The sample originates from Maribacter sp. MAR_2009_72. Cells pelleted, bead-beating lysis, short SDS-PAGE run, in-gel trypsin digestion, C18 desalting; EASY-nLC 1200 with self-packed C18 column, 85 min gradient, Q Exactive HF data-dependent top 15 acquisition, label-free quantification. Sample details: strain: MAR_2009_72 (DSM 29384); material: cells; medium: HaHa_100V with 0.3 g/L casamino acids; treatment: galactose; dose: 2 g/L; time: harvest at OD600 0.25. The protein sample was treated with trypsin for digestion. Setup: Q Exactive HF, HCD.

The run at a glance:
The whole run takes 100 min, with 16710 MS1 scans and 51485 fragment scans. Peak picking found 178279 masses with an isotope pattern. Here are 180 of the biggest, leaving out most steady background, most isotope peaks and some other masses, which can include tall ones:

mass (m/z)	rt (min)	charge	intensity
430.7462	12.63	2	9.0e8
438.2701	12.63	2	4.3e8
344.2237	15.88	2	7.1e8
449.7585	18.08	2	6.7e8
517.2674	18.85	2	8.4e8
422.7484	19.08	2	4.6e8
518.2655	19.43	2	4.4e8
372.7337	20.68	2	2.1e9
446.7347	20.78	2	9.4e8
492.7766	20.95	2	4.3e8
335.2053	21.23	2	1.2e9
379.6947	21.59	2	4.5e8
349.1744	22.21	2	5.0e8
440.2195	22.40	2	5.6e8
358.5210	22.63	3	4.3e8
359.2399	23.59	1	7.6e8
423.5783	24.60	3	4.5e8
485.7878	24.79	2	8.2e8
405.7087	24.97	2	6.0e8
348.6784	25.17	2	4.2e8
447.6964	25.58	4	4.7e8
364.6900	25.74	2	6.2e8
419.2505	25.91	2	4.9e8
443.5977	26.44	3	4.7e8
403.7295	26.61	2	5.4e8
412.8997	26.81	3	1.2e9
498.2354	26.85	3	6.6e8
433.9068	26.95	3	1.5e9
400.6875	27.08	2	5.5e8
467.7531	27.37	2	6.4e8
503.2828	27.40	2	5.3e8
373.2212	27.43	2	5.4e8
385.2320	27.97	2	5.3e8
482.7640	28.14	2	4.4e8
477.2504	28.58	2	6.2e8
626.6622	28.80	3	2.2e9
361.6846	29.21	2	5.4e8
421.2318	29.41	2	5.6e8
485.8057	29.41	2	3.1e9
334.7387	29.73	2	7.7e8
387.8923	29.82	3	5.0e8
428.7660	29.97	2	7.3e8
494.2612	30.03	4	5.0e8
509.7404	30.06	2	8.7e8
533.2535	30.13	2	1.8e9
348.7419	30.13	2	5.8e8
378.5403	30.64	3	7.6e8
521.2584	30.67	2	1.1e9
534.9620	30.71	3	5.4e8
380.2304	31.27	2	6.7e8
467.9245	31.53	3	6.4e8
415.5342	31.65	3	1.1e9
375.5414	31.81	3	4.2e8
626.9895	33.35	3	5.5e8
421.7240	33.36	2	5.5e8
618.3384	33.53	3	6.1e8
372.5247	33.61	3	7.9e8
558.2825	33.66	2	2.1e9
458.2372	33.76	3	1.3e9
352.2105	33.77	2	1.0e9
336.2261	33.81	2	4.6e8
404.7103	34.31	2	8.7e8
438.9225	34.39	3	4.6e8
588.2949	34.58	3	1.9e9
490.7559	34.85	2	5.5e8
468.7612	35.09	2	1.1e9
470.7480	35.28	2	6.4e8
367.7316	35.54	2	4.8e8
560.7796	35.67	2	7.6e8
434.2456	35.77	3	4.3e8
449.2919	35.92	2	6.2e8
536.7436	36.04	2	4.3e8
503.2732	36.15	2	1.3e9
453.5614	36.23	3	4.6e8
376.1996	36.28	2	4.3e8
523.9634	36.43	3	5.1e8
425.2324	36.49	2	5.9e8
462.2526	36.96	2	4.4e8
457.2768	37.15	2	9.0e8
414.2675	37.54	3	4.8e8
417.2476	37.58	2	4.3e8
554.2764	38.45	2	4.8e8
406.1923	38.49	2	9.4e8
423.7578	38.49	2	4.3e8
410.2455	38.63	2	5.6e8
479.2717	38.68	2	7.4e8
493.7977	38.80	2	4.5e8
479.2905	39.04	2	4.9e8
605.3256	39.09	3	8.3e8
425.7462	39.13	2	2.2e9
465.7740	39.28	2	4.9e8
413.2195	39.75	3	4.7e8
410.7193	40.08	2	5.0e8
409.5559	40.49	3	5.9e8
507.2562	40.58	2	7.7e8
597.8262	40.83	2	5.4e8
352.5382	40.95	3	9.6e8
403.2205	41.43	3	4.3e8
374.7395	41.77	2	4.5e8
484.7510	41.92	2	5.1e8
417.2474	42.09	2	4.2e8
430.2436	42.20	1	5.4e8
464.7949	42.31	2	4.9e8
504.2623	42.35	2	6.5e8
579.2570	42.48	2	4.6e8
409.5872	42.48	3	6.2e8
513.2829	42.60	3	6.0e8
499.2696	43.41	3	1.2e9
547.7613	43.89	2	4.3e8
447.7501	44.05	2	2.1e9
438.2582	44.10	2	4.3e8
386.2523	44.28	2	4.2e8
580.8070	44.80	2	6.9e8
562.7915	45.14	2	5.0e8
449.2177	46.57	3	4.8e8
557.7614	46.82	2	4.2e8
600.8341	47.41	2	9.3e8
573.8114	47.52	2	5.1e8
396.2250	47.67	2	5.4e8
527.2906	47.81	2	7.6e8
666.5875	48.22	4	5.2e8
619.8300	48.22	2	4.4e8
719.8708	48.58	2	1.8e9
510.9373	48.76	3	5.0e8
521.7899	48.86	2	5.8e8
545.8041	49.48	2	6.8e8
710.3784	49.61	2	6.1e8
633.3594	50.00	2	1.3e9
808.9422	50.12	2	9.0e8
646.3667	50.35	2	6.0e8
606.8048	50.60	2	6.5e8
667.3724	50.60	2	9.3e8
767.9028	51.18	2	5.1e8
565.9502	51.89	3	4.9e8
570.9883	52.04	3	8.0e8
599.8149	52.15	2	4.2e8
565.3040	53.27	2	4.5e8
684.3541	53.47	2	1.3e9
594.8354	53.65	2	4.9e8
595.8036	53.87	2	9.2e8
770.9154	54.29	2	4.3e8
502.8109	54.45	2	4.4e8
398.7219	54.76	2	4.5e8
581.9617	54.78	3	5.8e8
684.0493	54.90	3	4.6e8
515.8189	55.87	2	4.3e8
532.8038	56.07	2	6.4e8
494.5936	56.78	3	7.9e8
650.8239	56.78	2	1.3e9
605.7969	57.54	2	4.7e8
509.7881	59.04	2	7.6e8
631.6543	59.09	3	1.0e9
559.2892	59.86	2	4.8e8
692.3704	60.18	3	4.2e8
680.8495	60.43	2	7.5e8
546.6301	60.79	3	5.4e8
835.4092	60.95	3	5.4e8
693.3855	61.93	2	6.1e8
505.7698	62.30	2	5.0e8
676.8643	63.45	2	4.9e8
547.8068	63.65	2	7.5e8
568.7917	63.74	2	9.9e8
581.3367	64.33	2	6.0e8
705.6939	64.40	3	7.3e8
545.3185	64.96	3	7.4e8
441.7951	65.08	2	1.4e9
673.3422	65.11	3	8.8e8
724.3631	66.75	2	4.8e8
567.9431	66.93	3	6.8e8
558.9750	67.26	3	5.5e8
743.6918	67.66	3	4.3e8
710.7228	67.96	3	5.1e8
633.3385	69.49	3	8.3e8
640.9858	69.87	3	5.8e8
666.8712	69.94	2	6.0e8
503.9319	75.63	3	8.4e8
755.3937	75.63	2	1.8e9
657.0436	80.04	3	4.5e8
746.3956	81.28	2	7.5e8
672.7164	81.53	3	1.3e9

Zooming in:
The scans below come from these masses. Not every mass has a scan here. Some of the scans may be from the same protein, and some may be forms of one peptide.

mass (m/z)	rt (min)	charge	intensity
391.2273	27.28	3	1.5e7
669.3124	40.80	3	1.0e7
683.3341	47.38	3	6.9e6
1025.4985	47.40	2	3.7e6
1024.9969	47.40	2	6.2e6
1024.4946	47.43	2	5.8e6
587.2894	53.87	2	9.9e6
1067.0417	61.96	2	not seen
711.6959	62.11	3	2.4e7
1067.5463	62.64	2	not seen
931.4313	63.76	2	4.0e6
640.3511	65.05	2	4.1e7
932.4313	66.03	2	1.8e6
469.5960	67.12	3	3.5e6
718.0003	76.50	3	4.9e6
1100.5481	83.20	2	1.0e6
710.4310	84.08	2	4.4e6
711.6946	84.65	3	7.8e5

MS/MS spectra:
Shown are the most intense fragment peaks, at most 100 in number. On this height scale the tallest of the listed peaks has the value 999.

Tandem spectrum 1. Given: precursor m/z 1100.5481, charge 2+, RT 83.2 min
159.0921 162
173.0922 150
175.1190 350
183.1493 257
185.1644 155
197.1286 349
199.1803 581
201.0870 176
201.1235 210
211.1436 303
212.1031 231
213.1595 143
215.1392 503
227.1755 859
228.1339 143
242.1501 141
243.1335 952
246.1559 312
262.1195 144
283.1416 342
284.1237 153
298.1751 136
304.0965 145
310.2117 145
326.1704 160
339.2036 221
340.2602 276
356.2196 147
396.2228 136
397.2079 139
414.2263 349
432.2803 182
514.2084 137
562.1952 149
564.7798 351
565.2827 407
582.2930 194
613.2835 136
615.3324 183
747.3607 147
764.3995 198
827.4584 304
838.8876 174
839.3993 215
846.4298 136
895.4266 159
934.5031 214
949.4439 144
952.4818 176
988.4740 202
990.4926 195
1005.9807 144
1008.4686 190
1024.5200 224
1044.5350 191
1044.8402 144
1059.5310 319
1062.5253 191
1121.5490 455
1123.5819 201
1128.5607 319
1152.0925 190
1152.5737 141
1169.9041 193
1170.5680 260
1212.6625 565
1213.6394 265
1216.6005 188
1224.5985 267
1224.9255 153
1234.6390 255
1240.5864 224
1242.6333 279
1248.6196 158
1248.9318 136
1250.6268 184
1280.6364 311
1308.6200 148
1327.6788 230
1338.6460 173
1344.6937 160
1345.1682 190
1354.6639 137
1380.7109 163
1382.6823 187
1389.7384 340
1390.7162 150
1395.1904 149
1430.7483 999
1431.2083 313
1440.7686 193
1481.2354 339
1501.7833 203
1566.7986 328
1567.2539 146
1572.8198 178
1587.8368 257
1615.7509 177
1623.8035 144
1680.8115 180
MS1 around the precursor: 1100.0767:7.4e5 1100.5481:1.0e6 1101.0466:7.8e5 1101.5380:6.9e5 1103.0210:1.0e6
Candidate sequences: not identified

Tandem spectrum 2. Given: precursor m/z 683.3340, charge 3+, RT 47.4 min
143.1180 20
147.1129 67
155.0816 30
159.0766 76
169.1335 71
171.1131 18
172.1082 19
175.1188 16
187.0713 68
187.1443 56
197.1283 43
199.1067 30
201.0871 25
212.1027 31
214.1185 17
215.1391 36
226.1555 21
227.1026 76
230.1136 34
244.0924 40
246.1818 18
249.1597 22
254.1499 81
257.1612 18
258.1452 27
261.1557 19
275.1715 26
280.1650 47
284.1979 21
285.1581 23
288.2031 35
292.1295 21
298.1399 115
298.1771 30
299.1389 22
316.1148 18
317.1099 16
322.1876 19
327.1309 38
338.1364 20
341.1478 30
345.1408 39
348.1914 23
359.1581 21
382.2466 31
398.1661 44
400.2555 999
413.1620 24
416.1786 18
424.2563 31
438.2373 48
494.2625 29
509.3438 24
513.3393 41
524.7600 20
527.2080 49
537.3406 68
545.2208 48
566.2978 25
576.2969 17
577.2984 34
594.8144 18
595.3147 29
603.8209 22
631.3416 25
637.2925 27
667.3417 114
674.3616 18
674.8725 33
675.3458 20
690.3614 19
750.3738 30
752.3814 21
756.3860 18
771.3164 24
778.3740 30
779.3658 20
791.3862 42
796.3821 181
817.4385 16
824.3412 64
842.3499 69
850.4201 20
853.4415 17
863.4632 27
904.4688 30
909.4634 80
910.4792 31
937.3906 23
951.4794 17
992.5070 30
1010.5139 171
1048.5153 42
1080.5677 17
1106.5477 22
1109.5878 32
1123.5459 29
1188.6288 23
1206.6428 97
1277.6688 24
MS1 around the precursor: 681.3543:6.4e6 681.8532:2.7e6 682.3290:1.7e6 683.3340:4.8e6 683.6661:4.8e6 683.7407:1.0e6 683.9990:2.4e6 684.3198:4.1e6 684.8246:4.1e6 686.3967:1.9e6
Candidate sequences:
- DAGTAEPEAPVTIETQYQK: 99%
What each peak is: y1 147.1129, a2 159.0766, b2 187.0713, int. AGT-18 212.1027, int. AGT 230.1136, b3 244.0924, y2-18 257.1612, y2-17 258.1452, y2 275.1715, int. PVT-18 280.1650, int. AEP 298.1399, int. PVT 298.1771, b4-18 327.1309, int. ETQ-18 341.1478, b4 345.1408, int. ETQ 359.1581, b5-18 398.1661, b5 416.1786, y3 438.2373, int. PEAPV 494.2625, b6-18 527.2080, b6 545.2208, y4 566.2978, y10-18^2 594.8144, y10-17^2 595.3147, y10^2 603.8209, y5 667.3417, y13^2 752.3814, b8 771.3164, y6-18 778.3740, y6-17 779.3658, y6 796.3821, b9-18 824.3412, b9 842.3499, y7 909.4634, y8-18 992.5070, y8 1010.5139, y9 1109.5878, y10-18 1188.6288, y10 1206.6428, y11 1277.6688

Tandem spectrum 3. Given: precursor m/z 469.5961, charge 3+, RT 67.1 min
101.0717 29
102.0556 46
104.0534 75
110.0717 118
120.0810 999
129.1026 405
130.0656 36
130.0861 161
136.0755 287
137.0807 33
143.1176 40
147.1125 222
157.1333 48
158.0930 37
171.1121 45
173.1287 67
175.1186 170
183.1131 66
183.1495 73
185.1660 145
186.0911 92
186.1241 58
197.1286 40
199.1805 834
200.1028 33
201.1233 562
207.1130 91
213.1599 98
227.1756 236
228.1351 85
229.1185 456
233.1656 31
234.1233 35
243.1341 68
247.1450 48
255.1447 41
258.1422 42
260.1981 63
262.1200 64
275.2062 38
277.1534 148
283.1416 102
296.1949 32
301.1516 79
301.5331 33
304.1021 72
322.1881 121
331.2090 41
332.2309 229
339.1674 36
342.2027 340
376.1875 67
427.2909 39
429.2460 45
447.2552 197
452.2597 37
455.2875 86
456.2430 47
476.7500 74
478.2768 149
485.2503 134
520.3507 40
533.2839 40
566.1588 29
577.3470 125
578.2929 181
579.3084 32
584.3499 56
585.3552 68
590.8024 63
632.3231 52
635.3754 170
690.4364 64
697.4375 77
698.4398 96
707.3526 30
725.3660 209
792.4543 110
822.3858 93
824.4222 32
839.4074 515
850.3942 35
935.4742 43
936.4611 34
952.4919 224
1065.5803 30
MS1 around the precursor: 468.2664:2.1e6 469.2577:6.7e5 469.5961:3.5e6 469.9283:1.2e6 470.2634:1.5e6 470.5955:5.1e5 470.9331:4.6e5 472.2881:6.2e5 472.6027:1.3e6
Candidate sequences:
- IIDLINFMN[Deamidated]GKK: 99%
What each peak is: Imm-M 104.0534, Imm-F 120.0810, y1-18 129.1026, y1-17 130.0861, y1 147.1125, int. GK 186.1241, a2 199.1805, int. ID-28 201.1233, b2 227.1756, int. IN 228.1351, int. ID 229.1185, int. NF-28 234.1233, int. NF 262.1200, y2 275.2062, int. N[Deamidated]GK 301.1516, y3 332.2309, b3 342.2027, a4 427.2909, y4-18 429.2460, y4 447.2552, b4 455.2875, int. DLIN 456.2430, y8^2 476.7500, y9^2 533.2839, y5 578.2929, y10^2 590.8024, y6 725.3660, y7-17 822.3858, y7 839.4074, y8-17 935.4742, y8 952.4919, y9 1065.5803

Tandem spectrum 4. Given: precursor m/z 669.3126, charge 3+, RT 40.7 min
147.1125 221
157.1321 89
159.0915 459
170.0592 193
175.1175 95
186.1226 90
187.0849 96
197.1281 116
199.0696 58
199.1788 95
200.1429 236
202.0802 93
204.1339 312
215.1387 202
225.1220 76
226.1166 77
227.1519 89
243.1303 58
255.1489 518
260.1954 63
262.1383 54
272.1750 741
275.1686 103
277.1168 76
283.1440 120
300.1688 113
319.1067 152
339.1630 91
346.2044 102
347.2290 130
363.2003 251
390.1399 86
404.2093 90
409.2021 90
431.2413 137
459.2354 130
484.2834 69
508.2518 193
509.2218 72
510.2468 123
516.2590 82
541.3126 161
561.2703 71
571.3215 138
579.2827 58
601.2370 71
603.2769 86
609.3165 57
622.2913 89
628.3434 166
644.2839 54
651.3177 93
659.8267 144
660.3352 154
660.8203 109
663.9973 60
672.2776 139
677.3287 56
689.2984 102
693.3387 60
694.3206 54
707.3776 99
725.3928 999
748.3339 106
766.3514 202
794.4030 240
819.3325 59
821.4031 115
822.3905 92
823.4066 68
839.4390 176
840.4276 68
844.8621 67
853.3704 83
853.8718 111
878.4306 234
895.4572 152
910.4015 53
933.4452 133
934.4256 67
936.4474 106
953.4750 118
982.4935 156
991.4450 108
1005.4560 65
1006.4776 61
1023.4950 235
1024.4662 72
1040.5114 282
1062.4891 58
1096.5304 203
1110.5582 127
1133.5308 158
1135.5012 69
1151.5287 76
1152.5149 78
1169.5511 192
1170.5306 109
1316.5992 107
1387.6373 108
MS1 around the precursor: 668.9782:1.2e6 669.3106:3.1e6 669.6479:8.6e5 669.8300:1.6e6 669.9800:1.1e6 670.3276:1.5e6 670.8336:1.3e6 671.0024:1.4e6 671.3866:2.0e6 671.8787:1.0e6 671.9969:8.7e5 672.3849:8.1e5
Candidate sequences: unidentified

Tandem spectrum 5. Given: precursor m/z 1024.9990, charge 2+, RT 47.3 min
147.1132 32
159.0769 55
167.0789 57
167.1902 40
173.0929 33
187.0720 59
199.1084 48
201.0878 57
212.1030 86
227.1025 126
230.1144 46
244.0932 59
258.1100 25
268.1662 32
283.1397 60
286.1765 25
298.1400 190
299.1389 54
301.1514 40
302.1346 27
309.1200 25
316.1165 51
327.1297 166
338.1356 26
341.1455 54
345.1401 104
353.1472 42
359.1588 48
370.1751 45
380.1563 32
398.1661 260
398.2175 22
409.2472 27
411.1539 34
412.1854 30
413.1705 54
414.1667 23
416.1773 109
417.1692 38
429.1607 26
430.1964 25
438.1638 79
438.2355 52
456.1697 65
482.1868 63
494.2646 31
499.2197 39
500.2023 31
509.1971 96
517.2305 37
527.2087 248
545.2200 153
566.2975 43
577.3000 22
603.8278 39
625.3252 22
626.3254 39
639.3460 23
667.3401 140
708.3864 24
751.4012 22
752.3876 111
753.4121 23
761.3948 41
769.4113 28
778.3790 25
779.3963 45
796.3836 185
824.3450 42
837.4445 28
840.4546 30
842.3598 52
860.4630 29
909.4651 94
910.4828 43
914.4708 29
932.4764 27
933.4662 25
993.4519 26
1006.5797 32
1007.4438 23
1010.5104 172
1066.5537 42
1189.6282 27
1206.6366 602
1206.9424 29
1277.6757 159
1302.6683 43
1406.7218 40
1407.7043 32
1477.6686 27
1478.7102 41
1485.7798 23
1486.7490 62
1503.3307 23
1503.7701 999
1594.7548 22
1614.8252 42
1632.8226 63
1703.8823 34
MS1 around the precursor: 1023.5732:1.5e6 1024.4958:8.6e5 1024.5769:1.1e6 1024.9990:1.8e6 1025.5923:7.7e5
Candidate sequences:
- DAGTAEPEAPVTIETQYQK with an M+1 precursor: 99%
What each peak is: y1 147.1132, a2 159.0769, int. TA 173.0929, b2 187.0720, int. EP-28 199.1084, int. AE 201.0878, int. TQ-18 212.1030, int. EP 227.1025, int. TQ 230.1144, b3 244.0932, int. APV 268.1662, int. AEP 298.1400, int. AGTA 301.1514, int. TAE 302.1346, b4-18 327.1297, int. ETQ-18 341.1455, b4 345.1401, int. ETQ 359.1588, b5-18 398.1661, b5 416.1773, y3 438.2355, int. PEAPV 494.2646, b6-18 527.2087, b6 545.2200, y4 566.2975, y10^2 603.8278, y11^2 639.3460, y5 667.3401, y13^2 752.3876, y6-18 778.3790, y6 796.3836, b9-18 824.3450, b9 842.3598, y7 909.4651, y8 1010.5104, y10-17 1189.6282, y10 1206.6366, y11 1277.6757, y12 1406.7218, y13-18 1485.7798, y13-17 1486.7490, y13 1503.7701, y14-18 1614.8252, y14 1632.8226

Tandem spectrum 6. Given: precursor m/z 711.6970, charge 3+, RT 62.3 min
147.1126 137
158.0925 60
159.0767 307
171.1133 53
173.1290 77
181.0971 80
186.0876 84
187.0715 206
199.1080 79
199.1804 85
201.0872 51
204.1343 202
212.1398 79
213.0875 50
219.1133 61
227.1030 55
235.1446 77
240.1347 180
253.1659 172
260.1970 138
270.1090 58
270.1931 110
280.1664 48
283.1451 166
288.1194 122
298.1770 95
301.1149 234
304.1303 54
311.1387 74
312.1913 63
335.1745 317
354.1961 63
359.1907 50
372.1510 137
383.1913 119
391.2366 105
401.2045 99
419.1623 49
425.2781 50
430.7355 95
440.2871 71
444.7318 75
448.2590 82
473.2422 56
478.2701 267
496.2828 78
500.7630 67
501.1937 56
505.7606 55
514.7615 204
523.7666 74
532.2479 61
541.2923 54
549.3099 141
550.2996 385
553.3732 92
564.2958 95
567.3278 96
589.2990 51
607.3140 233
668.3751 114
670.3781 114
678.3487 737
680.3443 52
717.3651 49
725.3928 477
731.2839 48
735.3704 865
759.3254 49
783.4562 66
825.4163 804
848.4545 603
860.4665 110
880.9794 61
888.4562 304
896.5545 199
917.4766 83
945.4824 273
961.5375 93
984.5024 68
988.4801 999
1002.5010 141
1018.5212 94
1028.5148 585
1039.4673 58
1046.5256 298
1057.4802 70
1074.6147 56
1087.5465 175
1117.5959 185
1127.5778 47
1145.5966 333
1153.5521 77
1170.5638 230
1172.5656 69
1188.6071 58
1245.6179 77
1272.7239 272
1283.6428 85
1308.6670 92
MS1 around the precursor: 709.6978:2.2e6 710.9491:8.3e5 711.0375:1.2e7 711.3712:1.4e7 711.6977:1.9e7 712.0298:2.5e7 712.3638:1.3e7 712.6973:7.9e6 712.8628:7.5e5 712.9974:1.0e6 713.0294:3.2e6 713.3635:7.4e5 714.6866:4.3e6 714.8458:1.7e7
Candidate sequences:
- IRPEATGYGTVYFAESMLK: 99%
What each peak is: y1 147.1126, int. TG 159.0767, int. PE-28 199.1080, int. EA 201.0872, int. FA 219.1133, int. PE 227.1030, b4-17^2 240.1347, b2-17 253.1659, y2 260.1970, int. AES-18 270.1090, b2 270.1931, int. YF-28 283.1451, int. AES 288.1194, int. YF 311.1387, b7-18^2 354.1961, y3 391.2366, int. AESM 419.1623, b8^2 444.7318, b9^2 473.2422, y4 478.2701, b4 496.2828, b10-18^2 514.7615, b10^2 523.7666, b5-18 549.3099, b5-17 550.2996, b11-18^2 564.2958, b5 567.3278, y5-18 589.2990, y5 607.3140, b6 668.3751, y6 678.3487, b7 725.3928, y7 825.4163, a8 860.4665, b8 888.4562, b9 945.4824, y8 988.4801, b10-18 1028.5148, b10 1046.5256, y9 1087.5465, a11 1117.5959, b11-18 1127.5778, b11 1145.5966, y10 1188.6071, y11 1245.6179, b12 1308.6670

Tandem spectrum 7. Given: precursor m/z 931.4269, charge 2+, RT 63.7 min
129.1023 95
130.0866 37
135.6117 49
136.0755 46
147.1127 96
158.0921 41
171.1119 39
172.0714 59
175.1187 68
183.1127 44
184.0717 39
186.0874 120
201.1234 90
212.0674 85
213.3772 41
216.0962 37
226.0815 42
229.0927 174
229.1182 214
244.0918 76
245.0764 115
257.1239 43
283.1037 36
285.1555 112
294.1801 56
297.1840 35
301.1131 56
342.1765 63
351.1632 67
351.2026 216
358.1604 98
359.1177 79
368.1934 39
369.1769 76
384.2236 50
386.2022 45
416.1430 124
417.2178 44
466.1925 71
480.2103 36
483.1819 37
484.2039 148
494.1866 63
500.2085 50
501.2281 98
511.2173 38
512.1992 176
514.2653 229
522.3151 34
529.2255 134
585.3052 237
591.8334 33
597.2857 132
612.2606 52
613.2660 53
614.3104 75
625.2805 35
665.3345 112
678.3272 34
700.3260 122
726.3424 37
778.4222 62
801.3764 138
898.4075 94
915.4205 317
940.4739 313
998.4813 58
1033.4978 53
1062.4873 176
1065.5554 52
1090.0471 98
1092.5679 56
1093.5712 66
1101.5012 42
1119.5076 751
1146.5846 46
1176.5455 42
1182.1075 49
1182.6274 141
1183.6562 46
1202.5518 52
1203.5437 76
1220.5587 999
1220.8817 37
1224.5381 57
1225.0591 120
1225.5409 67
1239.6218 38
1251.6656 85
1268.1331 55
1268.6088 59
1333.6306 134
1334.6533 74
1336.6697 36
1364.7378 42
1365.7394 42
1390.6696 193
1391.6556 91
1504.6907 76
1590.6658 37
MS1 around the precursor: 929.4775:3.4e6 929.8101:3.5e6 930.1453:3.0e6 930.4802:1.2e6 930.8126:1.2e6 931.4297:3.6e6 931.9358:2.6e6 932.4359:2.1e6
Candidate sequences:
- IDENGLTGFNTDAYGFK: 90%
What each peak is: y1-18 129.1023, y1-17 130.0866, Imm-Y 136.0755, y1 147.1127, int. GL 171.1119, int. NG 172.0714, a2 201.1234, int. NT 216.0962, int. EN-18 226.0815, b2 229.1182, int. EN 244.0918, int. DE 245.0764, int. ENG-18 283.1037, int. NGL 285.1555, y2 294.1801, int. ENG 301.1131, y3 351.2026, b3 358.1604, int. DEN 359.1177, int. NGLT 386.2022, int. DENG 416.1430, a5 501.2281, b5-18 511.2173, b5-17 512.1992, y4 514.2653, b5 529.2255, y5 585.3052, b6-17 625.2805, y6 700.3260, y7 801.3764, y8 915.4205, y9 1062.4873, y10-18 1101.5012, y10 1119.5076, y11-18 1202.5518, y11 1220.5587, y12 1333.6306, y13 1390.6696

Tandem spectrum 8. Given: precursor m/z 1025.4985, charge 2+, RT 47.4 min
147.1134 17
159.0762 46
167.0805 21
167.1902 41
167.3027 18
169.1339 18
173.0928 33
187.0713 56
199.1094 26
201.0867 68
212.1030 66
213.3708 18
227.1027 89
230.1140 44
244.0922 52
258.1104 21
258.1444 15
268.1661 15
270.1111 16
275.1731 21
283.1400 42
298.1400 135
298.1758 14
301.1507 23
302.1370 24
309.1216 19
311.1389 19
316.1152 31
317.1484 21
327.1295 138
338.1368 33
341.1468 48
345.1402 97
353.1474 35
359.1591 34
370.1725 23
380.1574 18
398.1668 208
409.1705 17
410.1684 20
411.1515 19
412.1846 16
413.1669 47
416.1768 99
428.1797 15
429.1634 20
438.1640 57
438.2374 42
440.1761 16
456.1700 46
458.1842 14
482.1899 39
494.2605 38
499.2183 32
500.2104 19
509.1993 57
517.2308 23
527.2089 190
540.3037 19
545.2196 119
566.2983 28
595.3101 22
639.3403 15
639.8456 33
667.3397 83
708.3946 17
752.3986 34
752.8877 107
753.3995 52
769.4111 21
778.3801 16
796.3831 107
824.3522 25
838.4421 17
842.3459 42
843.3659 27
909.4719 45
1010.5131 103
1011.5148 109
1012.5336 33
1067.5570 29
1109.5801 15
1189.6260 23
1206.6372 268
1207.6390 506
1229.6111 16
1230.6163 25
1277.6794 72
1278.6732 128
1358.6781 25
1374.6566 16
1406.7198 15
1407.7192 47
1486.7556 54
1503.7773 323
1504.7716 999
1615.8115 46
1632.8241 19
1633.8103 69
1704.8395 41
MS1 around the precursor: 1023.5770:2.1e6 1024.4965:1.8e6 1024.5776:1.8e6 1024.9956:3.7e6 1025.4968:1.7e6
Candidate sequences:
- DAGTAEPEAPVTIETQYQK with an M+2 precursor: 99%
What each peak is: y1 147.1134, a2 159.0762, b2 187.0713, int. AGT-18 212.1030, int. AGT 230.1140, b3 244.0922, y2-17 258.1444, int. APV 268.1661, y2 275.1731, int. AEP 298.1400, int. PVT 298.1758, int. AGTA 301.1507, int. TAE 302.1370, a4 317.1484, b4-18 327.1295, int. ETQ-18 341.1468, b4 345.1402, int. ETQ 359.1591, b5-18 398.1668, b5 416.1768, y3 438.2374, int. PEAPV 494.2605, b6-18 527.2089, int. PVTIE 540.3037, b6 545.2196, y4 566.2983, y10-17^2 595.3101, y11^2 639.3403, y11^2 isotope 639.8456, y5 667.3397, y13^2 752.3986, y6-18 778.3801, y6 796.3831, b9-18 824.3522, b9 842.3459, y7 909.4719, y8 1010.5131, y8 isotope 1011.5148, y9 1109.5801, y10-17 1189.6260, y10 1206.6372, y10 isotope 1207.6390, y11 1277.6794, y11 isotope 1278.6732, y12 1406.7198, y12 isotope 1407.7192, y13-17 1486.7556, y13 1503.7773, y13 isotope 1504.7716, y14-17 1615.8115, y14 1632.8241

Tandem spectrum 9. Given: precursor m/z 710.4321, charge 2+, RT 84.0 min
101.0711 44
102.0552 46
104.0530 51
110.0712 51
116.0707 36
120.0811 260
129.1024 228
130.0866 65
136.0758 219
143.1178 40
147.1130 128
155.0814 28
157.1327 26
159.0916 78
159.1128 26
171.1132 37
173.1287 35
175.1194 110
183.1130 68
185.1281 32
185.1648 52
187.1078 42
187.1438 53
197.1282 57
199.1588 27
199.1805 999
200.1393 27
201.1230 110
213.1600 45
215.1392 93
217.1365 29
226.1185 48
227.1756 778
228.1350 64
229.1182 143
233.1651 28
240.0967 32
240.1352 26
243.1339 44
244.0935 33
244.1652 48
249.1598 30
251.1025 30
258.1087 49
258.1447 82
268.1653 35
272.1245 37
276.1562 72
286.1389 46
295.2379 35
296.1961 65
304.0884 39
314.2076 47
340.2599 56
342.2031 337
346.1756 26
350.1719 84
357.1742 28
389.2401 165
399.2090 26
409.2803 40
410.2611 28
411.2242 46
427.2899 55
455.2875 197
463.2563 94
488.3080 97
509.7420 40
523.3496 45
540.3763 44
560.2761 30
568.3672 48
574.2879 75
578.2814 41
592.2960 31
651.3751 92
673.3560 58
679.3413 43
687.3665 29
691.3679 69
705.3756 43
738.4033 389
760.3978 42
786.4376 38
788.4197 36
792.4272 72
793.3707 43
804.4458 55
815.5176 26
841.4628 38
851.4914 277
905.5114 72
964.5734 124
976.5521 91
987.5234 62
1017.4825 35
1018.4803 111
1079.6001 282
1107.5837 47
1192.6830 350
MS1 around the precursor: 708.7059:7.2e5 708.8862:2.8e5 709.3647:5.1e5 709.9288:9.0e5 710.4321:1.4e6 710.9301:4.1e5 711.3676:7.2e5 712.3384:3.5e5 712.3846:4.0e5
Candidate sequences:
- LLLDLISYVLEK with an M+1 precursor: 99%
What each peak is: Imm-E 102.0552, y1-18 129.1024, y1-17 130.0866, Imm-Y 136.0758, y1 147.1130, int. IS-28 173.1287, int. IS-18 183.1130, int. VL-28 185.1648, a2 199.1805, int. IS 201.1230, int. VL 213.1600, int. LE-28 215.1392, b2 227.1756, int. LD 229.1182, int. LE 243.1339, int. SY 251.1025, y2-18 258.1447, y2 276.1562, int. LIS-18 296.1961, int. LIS 314.2076, b3 340.2599, int. LLD 342.2031, int. SYV 350.1719, y3 389.2401, a4 427.2899, b4 455.2875, int. ISYV 463.2563, y4 488.3080, a5 540.3763, b5 568.3672, y5 651.3751, y6 738.4033, y7 851.4914, y8 964.5734, y9 1079.6001, y10 1192.6830

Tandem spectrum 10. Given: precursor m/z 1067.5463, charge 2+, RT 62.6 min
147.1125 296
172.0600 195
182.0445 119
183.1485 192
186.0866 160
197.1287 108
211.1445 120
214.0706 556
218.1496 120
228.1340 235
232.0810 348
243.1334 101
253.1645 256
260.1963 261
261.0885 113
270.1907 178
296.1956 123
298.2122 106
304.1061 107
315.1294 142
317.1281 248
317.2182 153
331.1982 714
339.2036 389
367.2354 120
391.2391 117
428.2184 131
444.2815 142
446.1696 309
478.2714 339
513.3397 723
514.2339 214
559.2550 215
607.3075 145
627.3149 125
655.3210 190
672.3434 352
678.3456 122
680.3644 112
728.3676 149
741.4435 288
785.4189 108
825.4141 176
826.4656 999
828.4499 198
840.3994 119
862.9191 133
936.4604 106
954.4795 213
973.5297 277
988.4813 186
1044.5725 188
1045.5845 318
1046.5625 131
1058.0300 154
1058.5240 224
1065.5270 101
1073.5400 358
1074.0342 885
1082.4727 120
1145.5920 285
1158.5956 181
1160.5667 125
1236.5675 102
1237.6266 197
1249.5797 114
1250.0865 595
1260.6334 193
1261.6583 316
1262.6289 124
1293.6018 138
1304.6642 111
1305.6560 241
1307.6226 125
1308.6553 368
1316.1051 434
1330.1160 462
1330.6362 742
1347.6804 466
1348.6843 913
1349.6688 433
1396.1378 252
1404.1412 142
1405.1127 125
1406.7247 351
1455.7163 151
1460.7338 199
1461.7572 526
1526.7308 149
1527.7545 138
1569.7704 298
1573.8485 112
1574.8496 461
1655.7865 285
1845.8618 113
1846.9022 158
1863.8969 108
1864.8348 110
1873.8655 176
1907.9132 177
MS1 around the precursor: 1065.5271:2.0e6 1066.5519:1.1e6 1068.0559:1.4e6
Candidate sequences:
- IRPEATGYGTVYFAESMLK with an M+1 precursor: 99%
What each peak is: y1 147.1125, b2-17 253.1645, y2 260.1963, b2 270.1907, y3 391.2391, y4 478.2714, y5 607.3075, y6 678.3456, b13^2 728.3676, y7 825.4141, b16-18^2 862.9191, y8 988.4813, prec-18^2 1058.0300, prec-17^2 1058.5240, b11 1145.5920, b12 1308.6553, b13 1455.7163, b15 1655.7865, y17-18 1845.8618, y17 1863.8969, b17 1873.8655

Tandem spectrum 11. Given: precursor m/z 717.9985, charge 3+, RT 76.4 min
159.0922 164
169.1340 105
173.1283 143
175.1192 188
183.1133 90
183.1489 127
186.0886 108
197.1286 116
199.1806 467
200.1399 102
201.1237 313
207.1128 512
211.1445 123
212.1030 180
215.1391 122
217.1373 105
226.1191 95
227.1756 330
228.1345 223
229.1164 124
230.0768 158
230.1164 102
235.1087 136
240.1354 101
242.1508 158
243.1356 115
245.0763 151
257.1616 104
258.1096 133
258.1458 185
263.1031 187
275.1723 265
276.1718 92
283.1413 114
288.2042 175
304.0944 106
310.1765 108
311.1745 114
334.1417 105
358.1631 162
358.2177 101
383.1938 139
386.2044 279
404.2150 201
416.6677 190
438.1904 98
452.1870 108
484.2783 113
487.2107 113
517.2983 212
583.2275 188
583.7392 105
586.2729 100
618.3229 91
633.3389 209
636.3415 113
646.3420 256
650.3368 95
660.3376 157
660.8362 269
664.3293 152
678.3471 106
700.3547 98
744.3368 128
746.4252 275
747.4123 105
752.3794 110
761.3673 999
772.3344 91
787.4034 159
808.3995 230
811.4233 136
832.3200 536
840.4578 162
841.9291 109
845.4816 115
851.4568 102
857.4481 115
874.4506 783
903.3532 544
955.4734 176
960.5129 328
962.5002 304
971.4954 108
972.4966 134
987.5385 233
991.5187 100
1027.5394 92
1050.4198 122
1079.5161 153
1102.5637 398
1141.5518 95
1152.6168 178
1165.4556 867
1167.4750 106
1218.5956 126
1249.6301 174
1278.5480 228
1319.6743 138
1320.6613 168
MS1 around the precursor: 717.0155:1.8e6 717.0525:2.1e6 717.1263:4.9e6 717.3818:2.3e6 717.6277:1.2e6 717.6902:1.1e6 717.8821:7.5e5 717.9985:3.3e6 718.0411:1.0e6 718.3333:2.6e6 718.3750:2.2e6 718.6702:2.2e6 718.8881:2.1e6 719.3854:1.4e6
Candidate sequences:
- MDREGQDAFDLLDELEQK: 99%
What each peak is: y2-18 257.1616, y2-17 258.1458, y2 275.1723, int. DAF 334.1417, int. LDE 358.1631, y3-18 386.2044, y3 404.2150, b7^2 416.6677, b8^2 452.1870, y4 517.2983, b10^2 583.2275, y5 646.3420, y11^2 660.8362, y6-17 744.3368, y6 761.3673, b7 832.3200, y7 874.4506, b8 903.3532, y8 987.5385, b9 1050.4198, y9 1102.5637, b10 1165.4556, y10 1249.6301, b11 1278.5480, y11 1320.6613

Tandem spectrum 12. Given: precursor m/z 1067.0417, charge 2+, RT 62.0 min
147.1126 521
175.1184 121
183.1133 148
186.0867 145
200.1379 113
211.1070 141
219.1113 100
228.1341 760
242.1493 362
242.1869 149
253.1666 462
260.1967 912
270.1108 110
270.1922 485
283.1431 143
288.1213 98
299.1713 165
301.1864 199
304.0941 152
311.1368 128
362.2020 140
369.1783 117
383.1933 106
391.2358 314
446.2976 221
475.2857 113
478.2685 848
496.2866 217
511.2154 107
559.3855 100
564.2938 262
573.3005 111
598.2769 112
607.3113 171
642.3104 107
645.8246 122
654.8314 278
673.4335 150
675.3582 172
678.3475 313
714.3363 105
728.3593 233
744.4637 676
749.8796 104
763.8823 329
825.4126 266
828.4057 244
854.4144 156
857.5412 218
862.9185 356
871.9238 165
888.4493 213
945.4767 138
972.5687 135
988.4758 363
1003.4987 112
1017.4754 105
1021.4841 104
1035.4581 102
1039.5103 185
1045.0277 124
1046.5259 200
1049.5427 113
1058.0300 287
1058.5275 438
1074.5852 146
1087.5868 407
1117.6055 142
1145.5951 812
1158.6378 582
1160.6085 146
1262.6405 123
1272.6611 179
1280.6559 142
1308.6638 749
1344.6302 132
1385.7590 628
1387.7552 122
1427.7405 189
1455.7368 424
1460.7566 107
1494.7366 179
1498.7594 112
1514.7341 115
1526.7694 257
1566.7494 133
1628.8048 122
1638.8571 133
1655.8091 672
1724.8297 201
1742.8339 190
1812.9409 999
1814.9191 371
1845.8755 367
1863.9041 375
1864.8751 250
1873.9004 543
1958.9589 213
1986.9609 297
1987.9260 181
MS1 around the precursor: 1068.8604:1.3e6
The same neutral mass as scan 6, at another charge and at about the same time. The peaks in common include scan 6's y1, y2, y3, y4, y5, y6, y7 and y8.
Candidate sequences:
- IRPEATGYGTVYFAESMLK: 99%
What each peak is: y1 147.1126, int. FA 219.1113, y2-18 242.1869, b2-17 253.1666, y2 260.1967, b2 270.1922, int. YF-28 283.1431, int. AES 288.1213, int. YF 311.1368, y3 391.2358, y4 478.2685, b4 496.2866, int. YFAE 511.2154, b11-18^2 564.2938, b11^2 573.3005, y5 607.3113, b12-18^2 645.8246, b12^2 654.8314, y6 678.3475, b13^2 728.3593, b14^2 763.8823, y7 825.4126, b15^2 828.4057, b16-18^2 862.9185, b16^2 871.9238, b8 888.4493, b9 945.4767, y8 988.4758, b10 1046.5259, prec-18^2 1058.0300, prec-17^2 1058.5275, a11 1117.6055, b11 1145.5951, a12 1280.6559, b12 1308.6638, b13 1455.7368, a14 1498.7594, b14 1526.7694, y14 1566.7494, b15 1655.8091, b16-18 1724.8297, b16 1742.8339, y17-18 1845.8755, a18 1958.9589, b18 1986.9609

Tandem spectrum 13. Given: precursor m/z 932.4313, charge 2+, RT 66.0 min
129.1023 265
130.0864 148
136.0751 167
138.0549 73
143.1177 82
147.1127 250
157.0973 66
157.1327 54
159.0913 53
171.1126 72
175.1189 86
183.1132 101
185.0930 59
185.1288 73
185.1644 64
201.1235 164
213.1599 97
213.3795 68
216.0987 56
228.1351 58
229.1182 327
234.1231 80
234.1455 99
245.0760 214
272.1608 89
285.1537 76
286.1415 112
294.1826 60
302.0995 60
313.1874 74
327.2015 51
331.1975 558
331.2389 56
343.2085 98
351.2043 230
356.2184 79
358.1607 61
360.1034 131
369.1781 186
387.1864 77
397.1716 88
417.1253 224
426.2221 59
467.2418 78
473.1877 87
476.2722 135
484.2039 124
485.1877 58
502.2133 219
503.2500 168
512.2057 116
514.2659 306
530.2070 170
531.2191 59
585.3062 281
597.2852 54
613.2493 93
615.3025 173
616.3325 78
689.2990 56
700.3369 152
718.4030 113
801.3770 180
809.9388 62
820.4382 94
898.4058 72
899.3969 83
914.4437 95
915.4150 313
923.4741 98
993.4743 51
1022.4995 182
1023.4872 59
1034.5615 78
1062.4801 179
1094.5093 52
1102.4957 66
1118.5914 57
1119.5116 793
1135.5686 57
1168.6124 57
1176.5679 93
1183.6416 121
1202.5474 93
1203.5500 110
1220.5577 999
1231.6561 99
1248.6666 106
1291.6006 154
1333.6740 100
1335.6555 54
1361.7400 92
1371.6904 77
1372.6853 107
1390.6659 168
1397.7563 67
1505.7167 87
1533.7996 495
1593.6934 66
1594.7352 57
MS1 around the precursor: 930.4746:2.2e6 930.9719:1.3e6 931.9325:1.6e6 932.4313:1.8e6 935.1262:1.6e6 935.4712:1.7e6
Candidate sequences:
- IDEN[Deamidated]GLTGFNTDAYGFK with an M+1 precursor: 90%
What each peak is: y1-18 129.1023, y1-17 130.0864, Imm-Y 136.0751, int. GL-28 143.1177, y1 147.1127, int. GL 171.1126, a2 201.1235, int. NT 216.0987, b2 229.1182, int. DE 245.0760, int. GLT 272.1608, int. N[Deamidated]GL 286.1415, y2 294.1826, int. EN[Deamidated]G 302.0995, y3 351.2043, b3 358.1607, int. DEN[Deamidated] 360.1034, int. N[Deamidated]GLT 387.1864, int. DEN[Deamidated]G 417.1253, b4 473.1877, a5 502.2133, b5-18 512.2057, y4 514.2659, b5 530.2070, y5 585.3062, y6 700.3369, b8 801.3770, y8-17 898.4058, y8 915.4150, b10 1062.4801, y10-17 1102.4957, y10 1119.5116, y11-18 1202.5474, y11-17 1203.5500, y11 1220.5577, y13 1390.6659, y14 1505.7167

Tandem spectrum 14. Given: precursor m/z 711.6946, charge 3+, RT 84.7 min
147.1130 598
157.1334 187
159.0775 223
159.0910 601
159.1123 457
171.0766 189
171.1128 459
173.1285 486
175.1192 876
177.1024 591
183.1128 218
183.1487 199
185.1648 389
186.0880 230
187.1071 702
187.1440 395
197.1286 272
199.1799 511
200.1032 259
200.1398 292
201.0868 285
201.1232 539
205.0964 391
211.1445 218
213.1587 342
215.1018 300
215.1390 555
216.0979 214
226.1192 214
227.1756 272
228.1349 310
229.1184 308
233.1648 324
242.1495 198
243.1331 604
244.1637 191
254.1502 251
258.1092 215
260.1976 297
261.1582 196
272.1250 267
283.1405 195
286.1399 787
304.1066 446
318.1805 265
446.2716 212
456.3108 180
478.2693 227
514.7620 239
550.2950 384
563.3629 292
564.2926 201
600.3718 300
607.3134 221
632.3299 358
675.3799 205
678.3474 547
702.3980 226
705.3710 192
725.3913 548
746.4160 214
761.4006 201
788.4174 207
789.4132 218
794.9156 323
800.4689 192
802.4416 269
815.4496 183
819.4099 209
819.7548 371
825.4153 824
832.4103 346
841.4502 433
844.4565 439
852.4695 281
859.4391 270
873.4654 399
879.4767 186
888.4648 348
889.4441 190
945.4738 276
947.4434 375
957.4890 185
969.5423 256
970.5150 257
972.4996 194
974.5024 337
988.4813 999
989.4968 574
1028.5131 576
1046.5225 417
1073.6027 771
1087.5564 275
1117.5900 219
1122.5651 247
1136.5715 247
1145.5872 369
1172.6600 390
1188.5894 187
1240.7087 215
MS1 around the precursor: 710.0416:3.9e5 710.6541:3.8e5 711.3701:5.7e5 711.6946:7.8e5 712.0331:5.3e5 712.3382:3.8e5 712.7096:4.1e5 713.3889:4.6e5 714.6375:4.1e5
The same neutral mass as scan 12, in a different charge state, but 23 min later. Recurring here: scan 12's b11, y1, y2, y4, y5, y6, y7 and y8.
Candidate sequences:
- IRPEATGYGTVYFAESMLK: 99%
What each peak is: y1 147.1130, b3-18^2 175.1192, y2 260.1976, y4 478.2693, b10-18^2 514.7620, b5-17 550.2950, b11-18^2 564.2926, y5 607.3134, y6 678.3474, b7 725.3913, y15^2 819.4099, y7 825.4153, b8 888.4648, b9 945.4738, y8 988.4813, b10-18 1028.5131, b10 1046.5225, y9 1087.5564, b11 1145.5872, y10 1188.5894

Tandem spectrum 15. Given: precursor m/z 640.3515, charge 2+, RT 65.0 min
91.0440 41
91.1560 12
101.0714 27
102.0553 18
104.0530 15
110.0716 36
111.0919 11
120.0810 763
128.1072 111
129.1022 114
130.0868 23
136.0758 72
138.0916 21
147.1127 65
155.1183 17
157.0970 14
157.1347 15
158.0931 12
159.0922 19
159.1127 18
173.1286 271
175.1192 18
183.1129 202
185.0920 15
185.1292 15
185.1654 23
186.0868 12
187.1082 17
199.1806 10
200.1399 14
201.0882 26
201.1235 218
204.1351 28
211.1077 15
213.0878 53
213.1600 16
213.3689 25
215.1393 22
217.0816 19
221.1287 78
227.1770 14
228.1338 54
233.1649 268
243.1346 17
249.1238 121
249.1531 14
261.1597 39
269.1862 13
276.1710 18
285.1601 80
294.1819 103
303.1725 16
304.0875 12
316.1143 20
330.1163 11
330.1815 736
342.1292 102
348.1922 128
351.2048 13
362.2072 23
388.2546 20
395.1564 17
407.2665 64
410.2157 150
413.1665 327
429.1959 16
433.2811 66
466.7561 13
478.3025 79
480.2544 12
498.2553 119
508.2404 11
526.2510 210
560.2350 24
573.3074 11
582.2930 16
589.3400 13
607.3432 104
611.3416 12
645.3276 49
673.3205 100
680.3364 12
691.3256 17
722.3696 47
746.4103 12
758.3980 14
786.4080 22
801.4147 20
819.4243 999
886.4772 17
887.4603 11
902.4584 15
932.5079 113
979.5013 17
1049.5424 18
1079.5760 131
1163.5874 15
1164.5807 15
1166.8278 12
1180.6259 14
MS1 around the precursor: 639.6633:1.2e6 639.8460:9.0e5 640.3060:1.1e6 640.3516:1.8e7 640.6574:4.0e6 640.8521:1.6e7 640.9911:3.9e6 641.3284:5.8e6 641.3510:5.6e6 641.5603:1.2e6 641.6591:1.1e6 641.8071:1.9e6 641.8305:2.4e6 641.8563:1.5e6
Candidate sequences:
- VTFIPDEAIFK: 99%
What each peak is: Imm-E 102.0553, Imm-F 120.0810, y1-18 129.1022, y1-17 130.0868, y1 147.1127, int. AI-28 157.1347, a2 173.1286, b2-18 183.1129, int. PD-28 185.0920, int. AI 185.1292, int. EA 201.0882, b2 201.1235, int. PD 213.0878, int. TF-28 221.1287, int. FI-28 233.1649, int. TF 249.1238, int. FI 261.1597, y2-18 276.1710, y2 294.1819, int. DEA 316.1143, b3-18 330.1815, int. PDE 342.1292, b3 348.1922, int. TFI 362.2072, y3 407.2665, y7^2 410.2157, int. PDEA 413.1665, int. DEAI 429.1959, y8^2 466.7561, y4 478.3025, int. PDEAI 526.2510, y5-18 589.3400, y5 607.3432, int. PDEAIF 673.3205, y6 722.3696, y7-18 801.4147, y7 819.4243, y8 932.5079, y9 1079.5760, y10-17 1163.5874, y10-17 isotope 1164.5807, y10 1180.6259

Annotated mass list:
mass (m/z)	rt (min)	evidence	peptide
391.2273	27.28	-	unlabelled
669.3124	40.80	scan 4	unlabelled
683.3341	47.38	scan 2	DAGTAEPEAPVTIETQYQK
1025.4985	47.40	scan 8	DAGTAEPEAPVTIETQYQK with an M+2 precursor
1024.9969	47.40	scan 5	DAGTAEPEAPVTIETQYQK with an M+1 precursor
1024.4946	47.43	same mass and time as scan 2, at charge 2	DAGTAEPEAPVTIETQYQK
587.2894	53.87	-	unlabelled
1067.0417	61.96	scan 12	IRPEATGYGTVYFAESMLK
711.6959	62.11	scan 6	IRPEATGYGTVYFAESMLK
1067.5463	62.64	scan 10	IRPEATGYGTVYFAESMLK with an M+1 precursor
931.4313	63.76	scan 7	IDENGLTGFNTDAYGFK
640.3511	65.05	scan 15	VTFIPDEAIFK
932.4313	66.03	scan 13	IDEN[Deamidated]GLTGFNTDAYGFK with an M+1 precursor
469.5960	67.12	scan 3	IIDLINFMN[Deamidated]GKK
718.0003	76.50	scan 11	MDREGQDAFDLLDELEQK
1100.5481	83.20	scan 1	unlabelled
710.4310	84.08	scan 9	LLLDLISYVLEK with an M+1 precursor
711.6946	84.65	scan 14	IRPEATGYGTVYFAESMLK